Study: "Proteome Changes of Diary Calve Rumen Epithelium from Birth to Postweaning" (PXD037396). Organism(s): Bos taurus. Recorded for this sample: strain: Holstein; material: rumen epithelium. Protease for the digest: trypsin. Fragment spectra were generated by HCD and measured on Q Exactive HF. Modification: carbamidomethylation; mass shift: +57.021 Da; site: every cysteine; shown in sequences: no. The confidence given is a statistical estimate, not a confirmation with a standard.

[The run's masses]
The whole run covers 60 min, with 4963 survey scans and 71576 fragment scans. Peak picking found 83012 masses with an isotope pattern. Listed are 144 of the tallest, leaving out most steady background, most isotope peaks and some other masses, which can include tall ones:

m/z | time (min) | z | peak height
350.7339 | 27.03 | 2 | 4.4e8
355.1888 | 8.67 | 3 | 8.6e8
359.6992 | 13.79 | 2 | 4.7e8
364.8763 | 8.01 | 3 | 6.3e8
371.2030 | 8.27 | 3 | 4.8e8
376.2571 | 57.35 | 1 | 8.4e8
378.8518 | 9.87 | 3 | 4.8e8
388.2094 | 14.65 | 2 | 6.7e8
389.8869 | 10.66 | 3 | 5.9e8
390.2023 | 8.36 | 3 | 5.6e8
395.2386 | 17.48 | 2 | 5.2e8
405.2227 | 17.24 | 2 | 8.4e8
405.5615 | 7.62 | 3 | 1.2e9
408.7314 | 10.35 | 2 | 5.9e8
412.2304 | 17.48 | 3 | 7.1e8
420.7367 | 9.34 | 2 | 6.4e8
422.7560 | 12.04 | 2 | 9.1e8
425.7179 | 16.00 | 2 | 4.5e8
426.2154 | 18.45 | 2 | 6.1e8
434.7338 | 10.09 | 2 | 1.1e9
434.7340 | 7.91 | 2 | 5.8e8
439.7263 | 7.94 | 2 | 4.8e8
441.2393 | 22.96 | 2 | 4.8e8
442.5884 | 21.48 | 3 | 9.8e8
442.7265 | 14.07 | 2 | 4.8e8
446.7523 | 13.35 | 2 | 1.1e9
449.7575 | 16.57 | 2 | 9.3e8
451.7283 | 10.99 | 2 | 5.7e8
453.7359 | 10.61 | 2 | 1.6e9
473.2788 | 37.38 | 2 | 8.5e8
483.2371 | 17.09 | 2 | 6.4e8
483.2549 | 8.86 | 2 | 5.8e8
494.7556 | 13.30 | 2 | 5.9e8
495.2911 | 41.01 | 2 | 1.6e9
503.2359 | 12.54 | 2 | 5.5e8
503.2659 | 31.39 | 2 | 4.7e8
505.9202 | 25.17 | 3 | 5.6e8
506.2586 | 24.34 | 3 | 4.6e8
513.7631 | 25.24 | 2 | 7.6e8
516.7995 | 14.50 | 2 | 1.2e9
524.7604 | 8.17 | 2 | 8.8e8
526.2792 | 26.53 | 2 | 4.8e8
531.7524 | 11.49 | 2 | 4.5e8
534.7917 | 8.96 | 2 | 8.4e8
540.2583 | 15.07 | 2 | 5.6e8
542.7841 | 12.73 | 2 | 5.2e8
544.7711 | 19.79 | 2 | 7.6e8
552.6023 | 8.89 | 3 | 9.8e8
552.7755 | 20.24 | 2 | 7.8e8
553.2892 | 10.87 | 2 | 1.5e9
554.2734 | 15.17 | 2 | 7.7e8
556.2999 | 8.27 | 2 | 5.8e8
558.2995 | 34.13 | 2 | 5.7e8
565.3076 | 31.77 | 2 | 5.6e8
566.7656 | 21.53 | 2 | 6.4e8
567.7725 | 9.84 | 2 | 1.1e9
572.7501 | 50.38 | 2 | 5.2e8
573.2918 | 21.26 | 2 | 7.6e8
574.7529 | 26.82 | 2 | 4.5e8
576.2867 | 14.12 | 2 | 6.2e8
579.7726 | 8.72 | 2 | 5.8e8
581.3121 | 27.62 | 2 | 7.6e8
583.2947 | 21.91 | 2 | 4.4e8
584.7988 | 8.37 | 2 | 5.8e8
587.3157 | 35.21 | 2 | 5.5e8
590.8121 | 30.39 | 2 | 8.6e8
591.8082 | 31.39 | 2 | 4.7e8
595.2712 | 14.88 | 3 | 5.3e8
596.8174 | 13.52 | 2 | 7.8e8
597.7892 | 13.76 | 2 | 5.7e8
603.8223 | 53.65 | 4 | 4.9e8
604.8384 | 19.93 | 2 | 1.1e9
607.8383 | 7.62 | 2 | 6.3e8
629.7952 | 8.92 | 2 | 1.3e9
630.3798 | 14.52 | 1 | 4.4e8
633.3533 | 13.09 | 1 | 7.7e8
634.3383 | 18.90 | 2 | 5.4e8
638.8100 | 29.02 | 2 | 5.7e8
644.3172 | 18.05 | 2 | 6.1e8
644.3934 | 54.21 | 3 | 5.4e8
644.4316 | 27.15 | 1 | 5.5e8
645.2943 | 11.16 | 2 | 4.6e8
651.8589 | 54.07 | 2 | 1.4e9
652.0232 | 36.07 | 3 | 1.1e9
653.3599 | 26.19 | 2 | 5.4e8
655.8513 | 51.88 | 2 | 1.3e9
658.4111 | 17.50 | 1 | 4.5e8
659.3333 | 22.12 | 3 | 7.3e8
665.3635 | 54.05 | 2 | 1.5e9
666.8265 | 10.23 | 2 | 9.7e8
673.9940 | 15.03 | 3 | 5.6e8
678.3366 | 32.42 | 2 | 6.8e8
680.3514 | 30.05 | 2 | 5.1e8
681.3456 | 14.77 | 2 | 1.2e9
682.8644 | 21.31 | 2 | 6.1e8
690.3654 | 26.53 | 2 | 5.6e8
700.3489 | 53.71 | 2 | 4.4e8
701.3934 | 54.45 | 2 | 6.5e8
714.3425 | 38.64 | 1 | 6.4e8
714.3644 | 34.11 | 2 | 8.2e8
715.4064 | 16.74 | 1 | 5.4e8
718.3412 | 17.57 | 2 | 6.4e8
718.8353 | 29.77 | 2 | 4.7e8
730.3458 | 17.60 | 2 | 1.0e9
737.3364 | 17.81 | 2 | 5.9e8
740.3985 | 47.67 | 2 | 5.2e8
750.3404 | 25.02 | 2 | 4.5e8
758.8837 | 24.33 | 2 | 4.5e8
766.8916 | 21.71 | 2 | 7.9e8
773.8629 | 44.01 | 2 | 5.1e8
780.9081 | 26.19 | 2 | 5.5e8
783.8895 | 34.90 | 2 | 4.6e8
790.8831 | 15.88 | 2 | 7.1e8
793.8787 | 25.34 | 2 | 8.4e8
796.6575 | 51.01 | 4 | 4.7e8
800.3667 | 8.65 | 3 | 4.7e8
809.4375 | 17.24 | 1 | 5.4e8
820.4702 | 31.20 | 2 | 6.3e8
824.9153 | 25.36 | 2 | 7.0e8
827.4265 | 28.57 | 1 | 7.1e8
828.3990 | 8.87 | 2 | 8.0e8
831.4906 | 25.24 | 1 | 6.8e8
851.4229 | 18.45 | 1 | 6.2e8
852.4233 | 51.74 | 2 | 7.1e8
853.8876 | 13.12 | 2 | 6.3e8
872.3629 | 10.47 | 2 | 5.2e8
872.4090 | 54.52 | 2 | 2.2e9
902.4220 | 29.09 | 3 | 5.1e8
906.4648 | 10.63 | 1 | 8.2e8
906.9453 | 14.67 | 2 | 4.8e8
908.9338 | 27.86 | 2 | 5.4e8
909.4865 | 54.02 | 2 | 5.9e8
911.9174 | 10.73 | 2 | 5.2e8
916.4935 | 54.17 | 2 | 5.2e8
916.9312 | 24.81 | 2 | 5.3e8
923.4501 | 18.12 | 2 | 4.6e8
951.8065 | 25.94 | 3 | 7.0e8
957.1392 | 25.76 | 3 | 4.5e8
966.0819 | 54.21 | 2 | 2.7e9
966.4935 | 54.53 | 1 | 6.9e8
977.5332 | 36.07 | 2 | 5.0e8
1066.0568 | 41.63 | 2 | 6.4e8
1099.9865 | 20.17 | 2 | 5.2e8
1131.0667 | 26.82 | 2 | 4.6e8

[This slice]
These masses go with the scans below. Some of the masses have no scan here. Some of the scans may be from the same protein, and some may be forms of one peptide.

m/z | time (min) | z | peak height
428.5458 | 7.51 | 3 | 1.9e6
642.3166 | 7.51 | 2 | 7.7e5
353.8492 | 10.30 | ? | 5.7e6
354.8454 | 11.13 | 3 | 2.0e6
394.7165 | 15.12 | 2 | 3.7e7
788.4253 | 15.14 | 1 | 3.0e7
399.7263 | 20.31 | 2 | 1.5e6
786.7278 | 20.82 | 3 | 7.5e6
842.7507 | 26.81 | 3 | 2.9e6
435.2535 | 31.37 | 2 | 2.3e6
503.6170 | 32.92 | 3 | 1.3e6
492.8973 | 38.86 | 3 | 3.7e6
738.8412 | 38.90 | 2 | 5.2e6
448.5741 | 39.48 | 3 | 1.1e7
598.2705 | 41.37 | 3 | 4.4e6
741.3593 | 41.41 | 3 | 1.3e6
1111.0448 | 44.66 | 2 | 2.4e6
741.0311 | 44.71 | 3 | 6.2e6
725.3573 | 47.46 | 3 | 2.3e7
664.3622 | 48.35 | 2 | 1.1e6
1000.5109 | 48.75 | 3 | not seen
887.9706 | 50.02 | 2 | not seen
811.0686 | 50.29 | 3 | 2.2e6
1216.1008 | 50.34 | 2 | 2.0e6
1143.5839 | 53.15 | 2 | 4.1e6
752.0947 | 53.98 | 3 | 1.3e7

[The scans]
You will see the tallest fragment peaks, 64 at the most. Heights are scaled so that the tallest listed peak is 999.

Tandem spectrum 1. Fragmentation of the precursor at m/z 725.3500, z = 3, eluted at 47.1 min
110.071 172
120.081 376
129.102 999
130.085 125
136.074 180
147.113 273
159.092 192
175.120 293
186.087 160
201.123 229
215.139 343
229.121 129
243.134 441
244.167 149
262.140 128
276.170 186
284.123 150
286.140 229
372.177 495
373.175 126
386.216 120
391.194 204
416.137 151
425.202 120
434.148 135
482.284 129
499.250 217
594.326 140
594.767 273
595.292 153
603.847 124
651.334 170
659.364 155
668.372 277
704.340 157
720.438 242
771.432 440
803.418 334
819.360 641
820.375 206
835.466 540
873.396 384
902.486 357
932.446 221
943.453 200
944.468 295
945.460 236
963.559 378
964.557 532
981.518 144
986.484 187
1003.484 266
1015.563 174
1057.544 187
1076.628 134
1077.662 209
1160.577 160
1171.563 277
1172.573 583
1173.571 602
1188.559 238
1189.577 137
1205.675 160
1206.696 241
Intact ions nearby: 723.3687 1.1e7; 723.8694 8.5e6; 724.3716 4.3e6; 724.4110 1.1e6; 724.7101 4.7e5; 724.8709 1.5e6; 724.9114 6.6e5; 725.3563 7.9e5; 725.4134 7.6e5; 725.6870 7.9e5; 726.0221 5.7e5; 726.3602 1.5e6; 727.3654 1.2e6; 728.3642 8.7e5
Putative peptide: DRPSFSEIANALGDSPADSKP (0.90)
Source protein: Inactive tyrosine-protein kinase 7 (PTK7, A0AAA9SE56)
What each peak is: y(2) +KP 244.167, y(9) 873.396, y(10) +L 986.484, y(12) +NA 1171.563, b(7) 819.360, b(8) +I 932.446, b(9) +A 1003.484, b(11) +NA 1188.559, b(12)²⁺ +L 651.334, y(5)-H2O 499.250, y(19)-NH3²⁺ 943.453, b(16)-H2O²⁺ 820.375, a(11) 1160.577, internal-PAD 284.123, internal-LGD 286.140, internal-LGDS 373.175, immonium F 120.081
Apparently also in the isolation window: IEEIKDFLLTAR, 2+, precursor 724.41. Ions: y(1) 175.120, b(2) 243.134, b(3) 372.177, y(6) 720.438, y(7) 835.466, y(8) 963.559

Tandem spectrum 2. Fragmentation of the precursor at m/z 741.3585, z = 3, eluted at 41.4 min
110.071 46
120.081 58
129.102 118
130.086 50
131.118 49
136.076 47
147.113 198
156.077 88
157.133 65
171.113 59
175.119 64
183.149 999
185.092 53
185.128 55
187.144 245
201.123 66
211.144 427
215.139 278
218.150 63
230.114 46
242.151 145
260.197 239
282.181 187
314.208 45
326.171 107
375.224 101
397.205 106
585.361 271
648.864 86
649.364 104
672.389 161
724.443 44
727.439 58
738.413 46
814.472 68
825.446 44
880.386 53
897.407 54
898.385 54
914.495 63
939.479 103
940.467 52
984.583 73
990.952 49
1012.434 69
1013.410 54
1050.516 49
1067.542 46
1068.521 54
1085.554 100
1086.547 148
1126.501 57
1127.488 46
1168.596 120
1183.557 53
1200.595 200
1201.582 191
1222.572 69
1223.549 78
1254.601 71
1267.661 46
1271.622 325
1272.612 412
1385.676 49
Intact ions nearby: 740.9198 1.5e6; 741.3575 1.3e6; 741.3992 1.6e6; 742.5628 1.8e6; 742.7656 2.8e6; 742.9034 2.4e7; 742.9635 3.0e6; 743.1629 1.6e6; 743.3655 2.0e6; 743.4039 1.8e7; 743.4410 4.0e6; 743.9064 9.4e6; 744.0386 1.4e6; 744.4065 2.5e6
Putative peptide: LQPTWNDLADKYN[+0.9840]SLEDAK (0.80)
Source protein: Thioredoxin domain-containing protein 5 (TXNDC5, A0A3Q1LUG9), if the peptide is right
What each peak is: y(1) +K 147.113, y(2) +A 218.150, y(9) 1068.521, y(10) +D 1183.557, b(2) +LQ 242.151, y(1)-H2O 129.102, y(1)-NH3 130.086, y(2)-NH3 201.123, y(9)-H2O 1050.516, immonium Y 136.076

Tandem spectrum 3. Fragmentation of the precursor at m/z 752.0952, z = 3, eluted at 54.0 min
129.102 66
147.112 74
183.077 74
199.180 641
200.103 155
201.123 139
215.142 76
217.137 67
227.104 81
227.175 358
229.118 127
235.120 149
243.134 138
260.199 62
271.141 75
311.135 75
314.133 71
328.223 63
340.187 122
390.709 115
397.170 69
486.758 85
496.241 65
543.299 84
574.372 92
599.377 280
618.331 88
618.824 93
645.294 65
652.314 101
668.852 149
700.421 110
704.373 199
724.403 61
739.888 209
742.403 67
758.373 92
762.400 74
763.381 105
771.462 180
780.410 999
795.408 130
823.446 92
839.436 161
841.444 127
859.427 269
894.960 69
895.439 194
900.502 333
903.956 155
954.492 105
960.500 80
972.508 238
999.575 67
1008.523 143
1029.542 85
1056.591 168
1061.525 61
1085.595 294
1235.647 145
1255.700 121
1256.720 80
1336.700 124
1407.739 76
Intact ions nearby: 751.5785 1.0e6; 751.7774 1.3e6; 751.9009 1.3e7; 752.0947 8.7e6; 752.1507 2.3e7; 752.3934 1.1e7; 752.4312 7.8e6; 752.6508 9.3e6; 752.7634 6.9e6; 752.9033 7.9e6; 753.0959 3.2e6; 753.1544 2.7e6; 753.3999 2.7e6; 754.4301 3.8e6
Putative peptide: ILPHLPGLEDLGVEATPLELK (0.99)
Source protein: NADH dehydrogenase [ubiquinone] 1 alpha subcomplex subunit 9, mitochondrial (NDUFA9, P34943)
What each peak is: y(1) +K 147.112, y(2) +L 260.199, y(5) +PLE 599.377, y(6) +T 700.421, y(7) +A 771.462, y(8) +E 900.502, y(9) +V 999.575, y(10) +G 1056.591, b(2) +IL 227.175, b(5) +PHL 574.372, b(10) 1085.595, b(10)²⁺ 543.299, b(12) +LG 1255.700, b(14)²⁺ +VE 742.403, y(1)-H2O 129.102, a(2) 199.180, internal-PLE 340.187
Apparently also in the isolation window: LITPESTVMLLEAQAATGGIIDPHRNEK, 4+, precursor 751.90. Ions: b(3) 328.223, y(6) 780.410, y(7) 895.439, b(9) 972.508, y(8) 1008.523, y(11) 1235.647, y(12) 1336.700, y(13) 1407.739

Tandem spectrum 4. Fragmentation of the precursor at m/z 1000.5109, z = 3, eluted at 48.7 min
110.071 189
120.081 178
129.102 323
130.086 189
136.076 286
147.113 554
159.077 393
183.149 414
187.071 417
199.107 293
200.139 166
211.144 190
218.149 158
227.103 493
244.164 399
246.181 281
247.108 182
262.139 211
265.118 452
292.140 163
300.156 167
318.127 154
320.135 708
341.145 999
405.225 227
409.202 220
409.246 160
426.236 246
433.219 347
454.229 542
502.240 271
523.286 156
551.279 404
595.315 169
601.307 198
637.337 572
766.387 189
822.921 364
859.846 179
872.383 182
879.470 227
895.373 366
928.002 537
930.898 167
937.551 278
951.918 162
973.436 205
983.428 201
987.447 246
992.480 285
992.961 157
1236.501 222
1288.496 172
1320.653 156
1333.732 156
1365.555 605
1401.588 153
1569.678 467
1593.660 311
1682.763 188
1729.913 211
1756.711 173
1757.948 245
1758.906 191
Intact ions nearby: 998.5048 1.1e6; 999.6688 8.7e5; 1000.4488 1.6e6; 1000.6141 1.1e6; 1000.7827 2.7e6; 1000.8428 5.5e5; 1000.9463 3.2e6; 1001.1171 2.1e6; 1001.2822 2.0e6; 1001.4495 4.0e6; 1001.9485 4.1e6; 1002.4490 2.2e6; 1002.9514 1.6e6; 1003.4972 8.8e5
Putative peptide: WMLQTLNEEPPTPEPAVEPPRTPELK (0.60)
Source protein: Thioredoxin domain-containing protein 5 (TXNDC5, A0A3Q1LUG9), if the peptide is right
What each peak is: y(1) +K 147.113, y(8) 937.551, y(12) 1333.732, y(16) 1757.948, y(16)²⁺ 879.470, y(17)²⁺ +P 928.002, b(2) +WM 318.127, y(1)-H2O 129.102, y(1)-NH3 130.086

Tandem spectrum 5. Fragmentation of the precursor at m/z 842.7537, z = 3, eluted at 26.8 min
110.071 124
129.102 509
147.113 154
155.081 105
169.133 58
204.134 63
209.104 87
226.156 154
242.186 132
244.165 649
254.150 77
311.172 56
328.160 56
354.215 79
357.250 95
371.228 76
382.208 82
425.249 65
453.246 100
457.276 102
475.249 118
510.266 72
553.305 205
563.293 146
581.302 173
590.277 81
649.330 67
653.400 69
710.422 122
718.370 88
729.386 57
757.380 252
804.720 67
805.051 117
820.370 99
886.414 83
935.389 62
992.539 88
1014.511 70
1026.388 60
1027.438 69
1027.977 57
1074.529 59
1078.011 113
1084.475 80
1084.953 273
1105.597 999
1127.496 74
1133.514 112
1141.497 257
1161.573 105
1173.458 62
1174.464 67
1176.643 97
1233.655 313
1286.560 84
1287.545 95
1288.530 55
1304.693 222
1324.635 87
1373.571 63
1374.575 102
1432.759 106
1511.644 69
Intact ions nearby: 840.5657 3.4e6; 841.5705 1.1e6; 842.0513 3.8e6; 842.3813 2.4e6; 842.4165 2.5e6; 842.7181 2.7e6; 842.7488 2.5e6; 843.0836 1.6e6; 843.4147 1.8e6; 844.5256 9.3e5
Putative peptide: unassigned

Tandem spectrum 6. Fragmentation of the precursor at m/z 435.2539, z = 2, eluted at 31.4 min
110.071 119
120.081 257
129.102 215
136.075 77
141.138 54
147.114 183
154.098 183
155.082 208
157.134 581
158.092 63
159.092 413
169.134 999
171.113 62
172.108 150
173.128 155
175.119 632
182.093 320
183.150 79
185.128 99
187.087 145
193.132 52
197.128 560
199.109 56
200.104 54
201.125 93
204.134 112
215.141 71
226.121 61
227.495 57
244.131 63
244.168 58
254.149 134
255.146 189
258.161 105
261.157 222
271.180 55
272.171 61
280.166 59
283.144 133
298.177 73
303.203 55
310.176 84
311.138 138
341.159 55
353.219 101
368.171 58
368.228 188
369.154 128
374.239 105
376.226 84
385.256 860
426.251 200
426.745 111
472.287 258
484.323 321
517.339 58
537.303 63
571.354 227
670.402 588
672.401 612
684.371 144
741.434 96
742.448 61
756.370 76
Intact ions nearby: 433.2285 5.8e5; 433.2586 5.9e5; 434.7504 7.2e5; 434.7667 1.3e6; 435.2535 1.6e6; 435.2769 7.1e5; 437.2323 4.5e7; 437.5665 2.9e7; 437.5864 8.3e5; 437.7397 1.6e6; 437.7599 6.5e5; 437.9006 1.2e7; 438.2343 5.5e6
Putative peptide: QAWVPLR (0.99)
Source protein: Inactive tyrosine-protein kinase 7 (PTK7, A0AAA9SE56)
What each peak is: y(1) +R 175.119, y(3) +PL 385.256, y(4) +V 484.323, y(5) +W 670.402, y(6) +A 741.434, b(2) +QA 200.104, y(1)-NH3 158.092, y(2)-NH3 271.180, y(3)-NH3 368.228, b(2)-H2O 182.093, b(3)-H2O 368.171, b(3)-NH3 369.154, a(2) 172.108, parent-H2O²⁺ 426.251, parent-NH3²⁺ 426.745, immonium W 159.092

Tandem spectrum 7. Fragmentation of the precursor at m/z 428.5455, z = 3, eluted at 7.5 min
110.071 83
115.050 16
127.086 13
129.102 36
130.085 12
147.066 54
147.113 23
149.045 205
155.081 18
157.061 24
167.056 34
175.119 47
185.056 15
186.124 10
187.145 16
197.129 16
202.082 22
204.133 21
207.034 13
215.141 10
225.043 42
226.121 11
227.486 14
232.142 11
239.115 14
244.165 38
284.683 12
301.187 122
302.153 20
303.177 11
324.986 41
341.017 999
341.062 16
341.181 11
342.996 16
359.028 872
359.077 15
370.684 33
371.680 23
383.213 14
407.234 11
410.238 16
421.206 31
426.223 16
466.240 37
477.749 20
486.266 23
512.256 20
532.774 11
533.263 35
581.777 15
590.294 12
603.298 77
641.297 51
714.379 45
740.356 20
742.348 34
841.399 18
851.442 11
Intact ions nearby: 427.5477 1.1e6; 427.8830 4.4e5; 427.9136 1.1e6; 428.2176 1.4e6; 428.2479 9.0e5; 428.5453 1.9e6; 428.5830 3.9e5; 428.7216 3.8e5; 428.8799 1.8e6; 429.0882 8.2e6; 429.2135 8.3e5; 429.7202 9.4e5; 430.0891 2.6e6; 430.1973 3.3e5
Putative peptide: SNQLTHHYQR (0.90)
Source protein: Transmembrane protein 45B (TMEM45B, Q3T130)
What each peak is: y(1) +R 175.119, y(2) +Q 303.177, y(3) +Y 466.240, y(4) +H 603.298, y(4)²⁺ 302.153, y(5) +H 740.356, y(5)²⁺ 370.684, y(6) +T 841.399, y(6)²⁺ 421.206, y(7)²⁺ +L 477.749, b(2) +SN 202.082, y(8)-H2O²⁺ 532.774, y(8)-NH3²⁺ 533.263, b(2)-NH3 185.056, immonium H 110.071

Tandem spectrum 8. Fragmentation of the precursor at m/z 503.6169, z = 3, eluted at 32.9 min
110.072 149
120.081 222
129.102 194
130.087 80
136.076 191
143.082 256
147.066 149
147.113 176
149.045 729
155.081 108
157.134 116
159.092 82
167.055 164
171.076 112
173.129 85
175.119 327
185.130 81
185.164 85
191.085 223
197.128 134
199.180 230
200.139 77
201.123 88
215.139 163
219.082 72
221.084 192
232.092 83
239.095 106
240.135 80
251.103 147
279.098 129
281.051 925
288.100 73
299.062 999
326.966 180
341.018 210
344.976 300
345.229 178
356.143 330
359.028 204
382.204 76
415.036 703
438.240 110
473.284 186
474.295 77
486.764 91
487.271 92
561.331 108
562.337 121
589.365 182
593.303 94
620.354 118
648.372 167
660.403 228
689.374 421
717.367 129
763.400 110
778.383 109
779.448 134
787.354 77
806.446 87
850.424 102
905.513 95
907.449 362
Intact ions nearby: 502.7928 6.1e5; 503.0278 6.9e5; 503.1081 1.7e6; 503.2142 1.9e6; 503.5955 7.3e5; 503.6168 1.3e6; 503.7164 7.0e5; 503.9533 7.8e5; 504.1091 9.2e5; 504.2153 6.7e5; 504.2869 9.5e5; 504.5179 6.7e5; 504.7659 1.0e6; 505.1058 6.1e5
Putative peptide: LLDYVEKPLYQK (0.90)
Source protein: Serine/threonine-protein kinase VRK1 (VRK1, Q32PI1)
What each peak is: y(1) +K 147.113, y(3) +YQ 438.240, y(5) +PL 648.372, y(7) +EK 905.513, y(1)-H2O 129.102, y(1)-NH3 130.087, y(11)-H2O²⁺ 689.374, a(2) 199.180, immonium Y 136.076

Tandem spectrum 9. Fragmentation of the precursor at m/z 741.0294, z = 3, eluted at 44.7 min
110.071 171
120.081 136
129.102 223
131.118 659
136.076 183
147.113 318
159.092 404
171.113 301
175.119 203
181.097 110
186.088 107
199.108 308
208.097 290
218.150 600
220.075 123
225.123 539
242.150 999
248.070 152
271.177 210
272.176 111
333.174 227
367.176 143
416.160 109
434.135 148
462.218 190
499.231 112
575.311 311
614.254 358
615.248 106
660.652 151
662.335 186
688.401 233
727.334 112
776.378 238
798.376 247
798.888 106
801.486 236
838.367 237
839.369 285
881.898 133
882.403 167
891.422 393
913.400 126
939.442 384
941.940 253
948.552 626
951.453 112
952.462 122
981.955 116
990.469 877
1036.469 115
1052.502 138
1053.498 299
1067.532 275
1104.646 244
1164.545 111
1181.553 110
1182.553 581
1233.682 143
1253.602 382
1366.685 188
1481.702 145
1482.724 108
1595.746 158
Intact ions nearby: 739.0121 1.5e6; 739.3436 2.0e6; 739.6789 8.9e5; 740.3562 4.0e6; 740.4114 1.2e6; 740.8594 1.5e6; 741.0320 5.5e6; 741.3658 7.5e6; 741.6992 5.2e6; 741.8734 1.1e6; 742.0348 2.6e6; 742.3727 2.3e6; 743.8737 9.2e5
Putative peptide: LQPTWNDLADKYNSLEDAK (0.99)
Source protein: Thioredoxin domain-containing protein 5 (TXNDC5, A0A3Q1LUG9)
What each peak is: y(1) +K 147.113, y(2) +A 218.150, y(3) +D 333.174, y(4) +E 462.218, y(5) +L 575.311, y(6) +S 662.335, y(7) +N 776.378, y(8) +Y 939.442, y(9) +K 1067.532, y(10) +D 1182.553, y(11) +A 1253.602, y(12) +L 1366.685, y(13) +D 1481.702, y(14) +N 1595.746, y(14)²⁺ 798.376, y(15)²⁺ +W 891.422, y(16)²⁺ +T 941.940, y(17)²⁺ +P 990.469, y(17)³⁺ 660.652, b(2) +LQ 242.150, y(1)-H2O 129.102, y(10)-H2O 1164.545, y(15)-H2O²⁺ 882.403, y(17)-NH3²⁺ 981.955, b(2)-NH3 225.123, b(7)-NH3 838.367, b(8)-NH3 951.453, internal-PT-CO 171.113, internal-PT-H2O 181.097, internal-PT 199.108, internal-PTWN 499.231, internal-PTWND 614.254, immonium Y 136.076, immonium W 159.092, b(8)-NH3 iso1 952.462

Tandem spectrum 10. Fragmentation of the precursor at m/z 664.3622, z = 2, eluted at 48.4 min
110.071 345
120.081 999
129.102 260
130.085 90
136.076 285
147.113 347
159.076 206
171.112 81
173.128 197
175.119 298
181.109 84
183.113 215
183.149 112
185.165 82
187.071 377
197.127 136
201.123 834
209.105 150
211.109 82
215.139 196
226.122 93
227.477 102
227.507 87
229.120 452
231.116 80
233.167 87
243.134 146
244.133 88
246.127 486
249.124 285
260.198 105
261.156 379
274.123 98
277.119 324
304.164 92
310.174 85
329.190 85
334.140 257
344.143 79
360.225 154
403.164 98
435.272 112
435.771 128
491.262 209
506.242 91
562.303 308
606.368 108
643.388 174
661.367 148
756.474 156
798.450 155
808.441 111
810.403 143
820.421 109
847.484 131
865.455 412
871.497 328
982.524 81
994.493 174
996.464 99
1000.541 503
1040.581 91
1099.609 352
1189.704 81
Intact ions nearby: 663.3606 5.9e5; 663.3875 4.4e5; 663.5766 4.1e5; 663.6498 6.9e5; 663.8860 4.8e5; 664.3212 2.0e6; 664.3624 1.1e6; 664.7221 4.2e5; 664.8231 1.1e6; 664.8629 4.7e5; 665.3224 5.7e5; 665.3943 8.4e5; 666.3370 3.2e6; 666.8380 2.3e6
Putative peptide: EVVEDINQLLR (0.99)
Source protein: BAG family molecular chaperone regulator 5 (BAG5, Q2TA08)
What each peak is: y(1) +R 175.119, y(5) 643.388, y(6) +I 756.474, y(7) +D 871.497, y(8) +E 1000.541, y(9) +V 1099.609, b(2) +EV 229.120, y(8)-H2O 982.524, b(2)-H2O 211.109, b(3)-H2O 310.174, a(2) 201.123, internal-VED 344.143
Apparently also in the isolation window: GEFEGFVAMVNK, 2+, precursor 664.32. Ions: y(1) 147.113, b(2) 187.071, y(2) 261.156, b(3) 334.140, y(3) 360.225, y(4) 491.262, y(5) 562.303, y(6) 661.367, y(7) 808.441, y(8) 865.455

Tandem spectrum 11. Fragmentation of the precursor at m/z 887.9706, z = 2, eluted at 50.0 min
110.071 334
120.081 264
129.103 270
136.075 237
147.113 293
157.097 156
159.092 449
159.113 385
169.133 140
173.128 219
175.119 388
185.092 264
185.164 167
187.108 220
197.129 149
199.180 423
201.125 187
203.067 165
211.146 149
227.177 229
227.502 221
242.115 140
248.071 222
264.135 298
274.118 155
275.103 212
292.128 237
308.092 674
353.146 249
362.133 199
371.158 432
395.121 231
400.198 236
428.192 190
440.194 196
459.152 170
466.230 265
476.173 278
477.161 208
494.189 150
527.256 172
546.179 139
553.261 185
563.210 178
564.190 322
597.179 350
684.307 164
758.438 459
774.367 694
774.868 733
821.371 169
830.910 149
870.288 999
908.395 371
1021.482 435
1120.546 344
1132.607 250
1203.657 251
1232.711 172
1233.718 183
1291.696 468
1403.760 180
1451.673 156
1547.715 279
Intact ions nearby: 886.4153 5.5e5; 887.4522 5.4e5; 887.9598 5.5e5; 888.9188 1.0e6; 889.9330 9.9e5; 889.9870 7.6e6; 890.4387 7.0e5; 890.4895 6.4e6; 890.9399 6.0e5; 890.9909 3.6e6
Putative peptide: SPWSLASSSLPVSSQLK via the M+1 peak (0.75)
Source protein: AT-hook containing transcription factor 1 (AHCTF1, A0ABI0NZI5), if the peptide is right
What each peak is: y(1) +K 147.113, y(7) 758.438, y(11) 1132.607, y(12) +A 1203.657, y(14) +SL 1403.760, b(2) +SP 185.092, y(1)-H2O 129.103, b(4)-H2O 440.194, a(2) 157.097, immonium W 159.092

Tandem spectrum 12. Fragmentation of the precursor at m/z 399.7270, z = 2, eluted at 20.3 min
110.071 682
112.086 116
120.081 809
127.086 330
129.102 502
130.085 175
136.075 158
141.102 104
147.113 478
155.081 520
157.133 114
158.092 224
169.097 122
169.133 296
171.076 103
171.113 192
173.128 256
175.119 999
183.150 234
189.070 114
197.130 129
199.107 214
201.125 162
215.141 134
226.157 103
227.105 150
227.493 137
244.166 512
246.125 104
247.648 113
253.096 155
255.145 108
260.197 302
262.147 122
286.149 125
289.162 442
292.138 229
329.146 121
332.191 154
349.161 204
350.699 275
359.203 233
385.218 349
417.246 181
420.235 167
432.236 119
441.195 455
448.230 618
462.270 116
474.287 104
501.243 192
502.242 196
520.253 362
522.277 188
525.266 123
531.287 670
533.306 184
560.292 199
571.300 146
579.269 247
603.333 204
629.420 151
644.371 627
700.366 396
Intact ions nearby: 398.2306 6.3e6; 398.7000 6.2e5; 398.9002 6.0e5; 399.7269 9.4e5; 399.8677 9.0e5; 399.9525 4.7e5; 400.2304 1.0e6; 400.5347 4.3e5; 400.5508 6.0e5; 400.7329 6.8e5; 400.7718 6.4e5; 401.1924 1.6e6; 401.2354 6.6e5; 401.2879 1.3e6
Putative peptide: GPLNLER (0.95)
Source protein: Leucine rich alpha-2-glycoprotein 1 (LRG1, A0AAA9TBW3)
What each peak is: y(1) +R 175.119, y(3) +LE 417.246, y(4) +N 531.287, y(5) +L 644.371, b(2) +GP 155.081, y(1)-NH3 158.092, y(2)-H2O 286.149, a(2) 127.086, immonium R-NH3 112.086

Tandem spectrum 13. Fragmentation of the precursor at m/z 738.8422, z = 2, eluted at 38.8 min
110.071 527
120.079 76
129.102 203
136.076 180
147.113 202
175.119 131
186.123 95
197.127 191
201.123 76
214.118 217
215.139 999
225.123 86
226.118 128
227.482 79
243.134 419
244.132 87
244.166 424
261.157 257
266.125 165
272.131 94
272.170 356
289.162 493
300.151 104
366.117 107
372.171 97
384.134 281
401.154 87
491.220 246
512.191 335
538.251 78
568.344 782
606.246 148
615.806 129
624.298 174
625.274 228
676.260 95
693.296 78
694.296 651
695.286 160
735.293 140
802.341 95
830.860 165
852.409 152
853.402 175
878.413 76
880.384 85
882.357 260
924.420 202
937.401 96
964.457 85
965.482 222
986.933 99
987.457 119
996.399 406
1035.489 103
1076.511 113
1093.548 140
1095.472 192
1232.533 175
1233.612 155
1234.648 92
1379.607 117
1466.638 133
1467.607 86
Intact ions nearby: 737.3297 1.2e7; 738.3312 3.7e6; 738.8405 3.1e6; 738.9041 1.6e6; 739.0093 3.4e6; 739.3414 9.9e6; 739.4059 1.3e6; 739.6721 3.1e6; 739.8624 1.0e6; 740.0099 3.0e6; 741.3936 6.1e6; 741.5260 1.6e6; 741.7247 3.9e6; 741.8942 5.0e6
Putative peptide: DMHQILDAYENK (0.99)
Source protein: Tryptophan--tRNA ligase, cytoplasmic (WARS1, P17248)
What each peak is: y(1) +K 147.113, y(2) +N 261.157, y(5) +AYE 624.298, y(7) +LD 852.409, y(8) +I 965.482, y(9) +Q 1093.548, y(10)²⁺ +H 615.806, b(3) +DMH 384.134, b(4) +Q 512.191, b(5) +I 625.274, b(7) +LD 853.402, b(8) +A 924.420, y(1)-H2O 129.102, y(2)-NH3 244.132, y(9)-NH3 1076.511, b(3)-H2O 366.117, immonium H 110.071, immonium Y 136.076
Apparently also in the isolation window: EIVNVGHSFHVNFEDSDNR, 3+, precursor 739.01. Ions: y(1) 175.119, b(2) 243.134, y(2) 289.162, y(4) 491.220, y(5) 606.246, y(6) 735.293, y(7) 882.357, y(8) 996.399, y(9) 1095.472, y(10) 1232.533

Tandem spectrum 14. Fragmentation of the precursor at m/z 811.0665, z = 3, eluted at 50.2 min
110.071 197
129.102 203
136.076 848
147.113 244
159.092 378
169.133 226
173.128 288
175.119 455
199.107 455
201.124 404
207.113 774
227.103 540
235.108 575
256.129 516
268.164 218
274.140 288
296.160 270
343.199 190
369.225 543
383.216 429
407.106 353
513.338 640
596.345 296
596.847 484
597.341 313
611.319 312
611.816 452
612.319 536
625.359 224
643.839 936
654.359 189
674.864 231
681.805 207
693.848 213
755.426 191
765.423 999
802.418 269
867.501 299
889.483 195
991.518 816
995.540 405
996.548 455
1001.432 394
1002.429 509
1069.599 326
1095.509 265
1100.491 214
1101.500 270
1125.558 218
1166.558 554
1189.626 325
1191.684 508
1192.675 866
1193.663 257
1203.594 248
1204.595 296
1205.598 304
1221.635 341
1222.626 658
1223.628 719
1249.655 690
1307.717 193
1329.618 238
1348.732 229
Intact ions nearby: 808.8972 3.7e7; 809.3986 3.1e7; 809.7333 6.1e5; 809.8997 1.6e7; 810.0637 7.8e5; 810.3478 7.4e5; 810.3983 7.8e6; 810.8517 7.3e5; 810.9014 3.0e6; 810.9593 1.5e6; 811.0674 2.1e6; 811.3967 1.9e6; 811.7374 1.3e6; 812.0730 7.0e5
Putative peptide: WMLQTLNEEPPTPEPAVEPPR (0.90)
Source protein: Thioredoxin domain-containing protein 5 (TXNDC5, A0A3Q1LUG9)
What each peak is: y(1) +R 175.119, y(3) +PP 369.225, y(5) +VE 597.341, y(7) +PA 765.423, y(7)²⁺ 383.216, y(9) +PE 991.518, y(11) +PT 1189.626, y(12)²⁺ +P 643.839, internal-PAV 268.164, internal-PPT 296.160, internal-LQT 343.199, immonium W 159.092

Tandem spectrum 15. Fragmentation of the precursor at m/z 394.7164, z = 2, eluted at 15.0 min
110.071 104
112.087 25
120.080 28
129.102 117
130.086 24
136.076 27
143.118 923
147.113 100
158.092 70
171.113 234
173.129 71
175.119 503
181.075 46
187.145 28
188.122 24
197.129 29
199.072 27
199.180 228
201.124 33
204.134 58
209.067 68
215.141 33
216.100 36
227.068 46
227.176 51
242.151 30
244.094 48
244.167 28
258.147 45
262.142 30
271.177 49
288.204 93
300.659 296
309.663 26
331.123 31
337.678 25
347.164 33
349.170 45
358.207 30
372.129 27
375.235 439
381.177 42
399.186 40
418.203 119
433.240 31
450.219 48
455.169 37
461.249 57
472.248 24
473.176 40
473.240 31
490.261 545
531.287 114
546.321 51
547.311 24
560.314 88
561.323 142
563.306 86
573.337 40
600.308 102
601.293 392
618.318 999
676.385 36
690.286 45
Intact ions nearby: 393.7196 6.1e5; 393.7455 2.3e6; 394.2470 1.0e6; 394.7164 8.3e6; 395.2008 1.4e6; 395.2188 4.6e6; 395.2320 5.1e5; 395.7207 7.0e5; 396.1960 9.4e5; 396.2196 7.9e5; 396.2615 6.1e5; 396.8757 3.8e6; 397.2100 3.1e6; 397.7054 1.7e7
Putative peptide: GLQDSIR (0.85)
What each peak is: y(1) +R 175.119, y(2) +I 288.204, y(3) +S 375.235, y(4) +D 490.261, y(5) +Q 618.318, y(5)²⁺ 309.663, b(2) +GL 171.113, y(1)-NH3 158.092, y(3)-NH3 358.207, y(4)-H2O 472.248, y(4)-NH3 473.240, y(5)-H2O 600.308, y(5)-NH3 601.293, y(5)-H2O²⁺ 300.659, a(2) 143.118, a(3) 271.177, internal-SI-CO 173.129, internal-SI 201.124, internal-LQ 242.151, internal-QD 244.094, internal-QDS 331.123, immonium R-NH3 112.087

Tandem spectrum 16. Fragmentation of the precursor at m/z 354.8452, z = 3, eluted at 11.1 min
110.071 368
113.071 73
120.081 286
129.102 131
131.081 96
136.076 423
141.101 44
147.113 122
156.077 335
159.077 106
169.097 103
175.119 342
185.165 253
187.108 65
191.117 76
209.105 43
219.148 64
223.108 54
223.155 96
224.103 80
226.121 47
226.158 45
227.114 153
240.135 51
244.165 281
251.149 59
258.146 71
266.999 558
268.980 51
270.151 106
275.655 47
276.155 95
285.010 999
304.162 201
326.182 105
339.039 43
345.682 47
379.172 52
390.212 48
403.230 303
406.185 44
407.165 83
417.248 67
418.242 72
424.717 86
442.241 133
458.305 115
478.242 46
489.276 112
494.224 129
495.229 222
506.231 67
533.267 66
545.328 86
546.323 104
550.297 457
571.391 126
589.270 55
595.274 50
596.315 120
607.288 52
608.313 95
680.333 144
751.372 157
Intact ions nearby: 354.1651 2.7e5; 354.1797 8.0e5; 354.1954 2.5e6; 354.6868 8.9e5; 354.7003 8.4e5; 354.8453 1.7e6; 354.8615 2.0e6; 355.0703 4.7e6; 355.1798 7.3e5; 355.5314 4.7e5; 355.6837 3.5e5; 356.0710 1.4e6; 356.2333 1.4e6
Putative peptide: VDPAFDKDR (0.90)
Source protein: Mitochondrial import inner membrane translocase subunit TIM44 (TIMM44, E1B844)
What each peak is: y(1) +R 175.119, y(3) +KD 418.242, y(4) +D 533.267, y(5) +F 680.333, y(6) +A 751.372, y(7)²⁺ +P 424.717, a(2) 187.108, immonium F 120.081

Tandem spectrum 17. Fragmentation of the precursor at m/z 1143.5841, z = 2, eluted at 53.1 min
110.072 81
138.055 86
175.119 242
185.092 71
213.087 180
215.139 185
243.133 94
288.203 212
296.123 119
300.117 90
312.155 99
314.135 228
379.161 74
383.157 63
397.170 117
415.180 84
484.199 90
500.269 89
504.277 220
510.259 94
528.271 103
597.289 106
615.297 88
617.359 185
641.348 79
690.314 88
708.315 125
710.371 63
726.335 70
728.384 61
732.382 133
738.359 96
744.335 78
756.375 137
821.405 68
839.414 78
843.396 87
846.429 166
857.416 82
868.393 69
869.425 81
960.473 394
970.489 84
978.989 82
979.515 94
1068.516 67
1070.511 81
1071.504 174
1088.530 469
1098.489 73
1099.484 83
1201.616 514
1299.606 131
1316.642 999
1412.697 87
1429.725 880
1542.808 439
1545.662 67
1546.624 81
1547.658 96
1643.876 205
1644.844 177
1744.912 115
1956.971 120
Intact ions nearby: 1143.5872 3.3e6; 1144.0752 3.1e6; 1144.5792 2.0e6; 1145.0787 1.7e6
Putative peptide: EISPDTTLLDLQNNDISELR (0.99)
Source protein: Biglycan (BGN, P21809)
What each peak is: y(1) +R 175.119, y(2) +L 288.203, y(4) +SE 504.277, y(5) +I 617.359, y(6) +D 732.382, y(7) +N 846.429, y(8) +N 960.473, y(9) +Q 1088.530, y(10) +L 1201.616, y(11) +D 1316.642, y(12) +L 1429.725, y(13) +L 1542.808, y(15) +TT 1744.912, y(17) +PD 1956.971, y(17)²⁺ 978.989, b(2) +EI 243.133, b(7) 744.335, b(8) +L 857.416, y(9)-H2O 1070.511, y(9)-NH3 1071.504, y(11)-NH3 1299.606, y(12)-NH3 1412.697, y(17)-NH3²⁺ 970.489, b(3)-H2O 312.155, b(7)-H2O 726.335, b(8)-H2O 839.414, a(2) 215.139, internal-SP 185.092, internal-PD 213.087, internal-PDT-H2O 296.123, internal-SPD 300.117, internal-PDT 314.135, internal-PDTT 415.180, internal-PDTTLL 641.348

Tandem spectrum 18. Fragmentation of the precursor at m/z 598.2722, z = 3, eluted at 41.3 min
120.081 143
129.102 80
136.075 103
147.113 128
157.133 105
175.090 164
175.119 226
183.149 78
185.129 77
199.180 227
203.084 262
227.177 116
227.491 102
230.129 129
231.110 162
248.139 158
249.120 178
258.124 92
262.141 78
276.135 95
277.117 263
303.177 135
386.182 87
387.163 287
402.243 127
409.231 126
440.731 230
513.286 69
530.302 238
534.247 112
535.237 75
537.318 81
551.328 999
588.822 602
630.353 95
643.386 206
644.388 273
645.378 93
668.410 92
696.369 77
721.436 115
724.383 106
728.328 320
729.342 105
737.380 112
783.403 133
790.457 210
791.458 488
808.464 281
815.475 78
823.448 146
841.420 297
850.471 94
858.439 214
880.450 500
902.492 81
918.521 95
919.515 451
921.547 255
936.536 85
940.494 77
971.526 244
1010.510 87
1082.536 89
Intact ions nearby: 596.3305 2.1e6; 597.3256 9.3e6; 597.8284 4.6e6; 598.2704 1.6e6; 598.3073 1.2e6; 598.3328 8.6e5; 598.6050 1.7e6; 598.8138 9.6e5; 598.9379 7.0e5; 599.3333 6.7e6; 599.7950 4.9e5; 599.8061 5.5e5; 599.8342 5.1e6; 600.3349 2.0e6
Putative peptide: no reliable match

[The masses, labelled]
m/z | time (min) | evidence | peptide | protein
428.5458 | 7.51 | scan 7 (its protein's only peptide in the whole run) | SNQLTHHYQR | TMEM45B (rests on one peptide)
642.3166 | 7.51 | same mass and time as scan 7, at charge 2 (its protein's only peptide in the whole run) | SNQLTHHYQR | TMEM45B (rests on one peptide)
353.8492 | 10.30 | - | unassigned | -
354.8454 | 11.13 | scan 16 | VDPAFDKDR | TIMM44
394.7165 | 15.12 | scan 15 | GLQDSIR | -
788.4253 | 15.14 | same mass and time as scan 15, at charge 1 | GLQDSIR | -
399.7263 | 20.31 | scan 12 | GPLNLER | LRG1
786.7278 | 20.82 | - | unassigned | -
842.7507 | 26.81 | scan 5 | unassigned | -
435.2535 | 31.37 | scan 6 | QAWVPLR | PTK7
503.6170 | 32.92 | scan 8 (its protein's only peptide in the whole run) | LLDYVEKPLYQK | VRK1 (rests on one peptide)
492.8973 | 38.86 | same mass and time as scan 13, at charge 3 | DMHQILDAYENK | WARS1
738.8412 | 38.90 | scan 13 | DMHQILDAYENK | WARS1
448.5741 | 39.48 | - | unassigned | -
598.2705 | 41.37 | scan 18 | unassigned | -
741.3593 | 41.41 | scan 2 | LQPTWNDLADKYN[+0.9840]SLEDAK (uncertain) | TXNDC5, if the peptide is right
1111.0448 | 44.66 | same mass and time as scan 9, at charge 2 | LQPTWNDLADKYNSLEDAK | TXNDC5
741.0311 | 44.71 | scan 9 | LQPTWNDLADKYNSLEDAK | TXNDC5
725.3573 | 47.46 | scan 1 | DRPSFSEIANALGDSPADSKP | PTK7
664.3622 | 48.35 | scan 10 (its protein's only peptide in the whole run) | EVVEDINQLLR | BAG5 (rests on one peptide)
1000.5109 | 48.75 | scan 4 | WMLQTLNEEPPTPEPAVEPPRTPELK (uncertain) | TXNDC5, if the peptide is right
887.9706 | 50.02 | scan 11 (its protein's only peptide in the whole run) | SPWSLASSSLPVSSQLK via the M+1 peak (uncertain) | AHCTF1, if the peptide is right (rests on one peptide)
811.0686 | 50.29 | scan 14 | WMLQTLNEEPPTPEPAVEPPR | TXNDC5
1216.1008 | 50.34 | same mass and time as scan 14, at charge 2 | WMLQTLNEEPPTPEPAVEPPR | TXNDC5
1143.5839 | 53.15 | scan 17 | EISPDTTLLDLQNNDISELR | BGN
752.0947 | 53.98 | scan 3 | ILPHLPGLEDLGVEATPLELK | NDUFA9

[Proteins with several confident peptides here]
- Scans 1 and 6: 2 peptides of Inactive tyrosine-protein kinase 7 (PTK7, A0AAA9SE56). These scans cover residues 971-977 and 1056-1076 of its 1076 residues.
- Scans 9 and 14: 2 peptides of Thioredoxin domain-containing protein 5 (TXNDC5, A0A3Q1LUG9). These scans cover residues 100-118 and 168-188 of its 437 residues. Scans 2 and 4 may belong here too.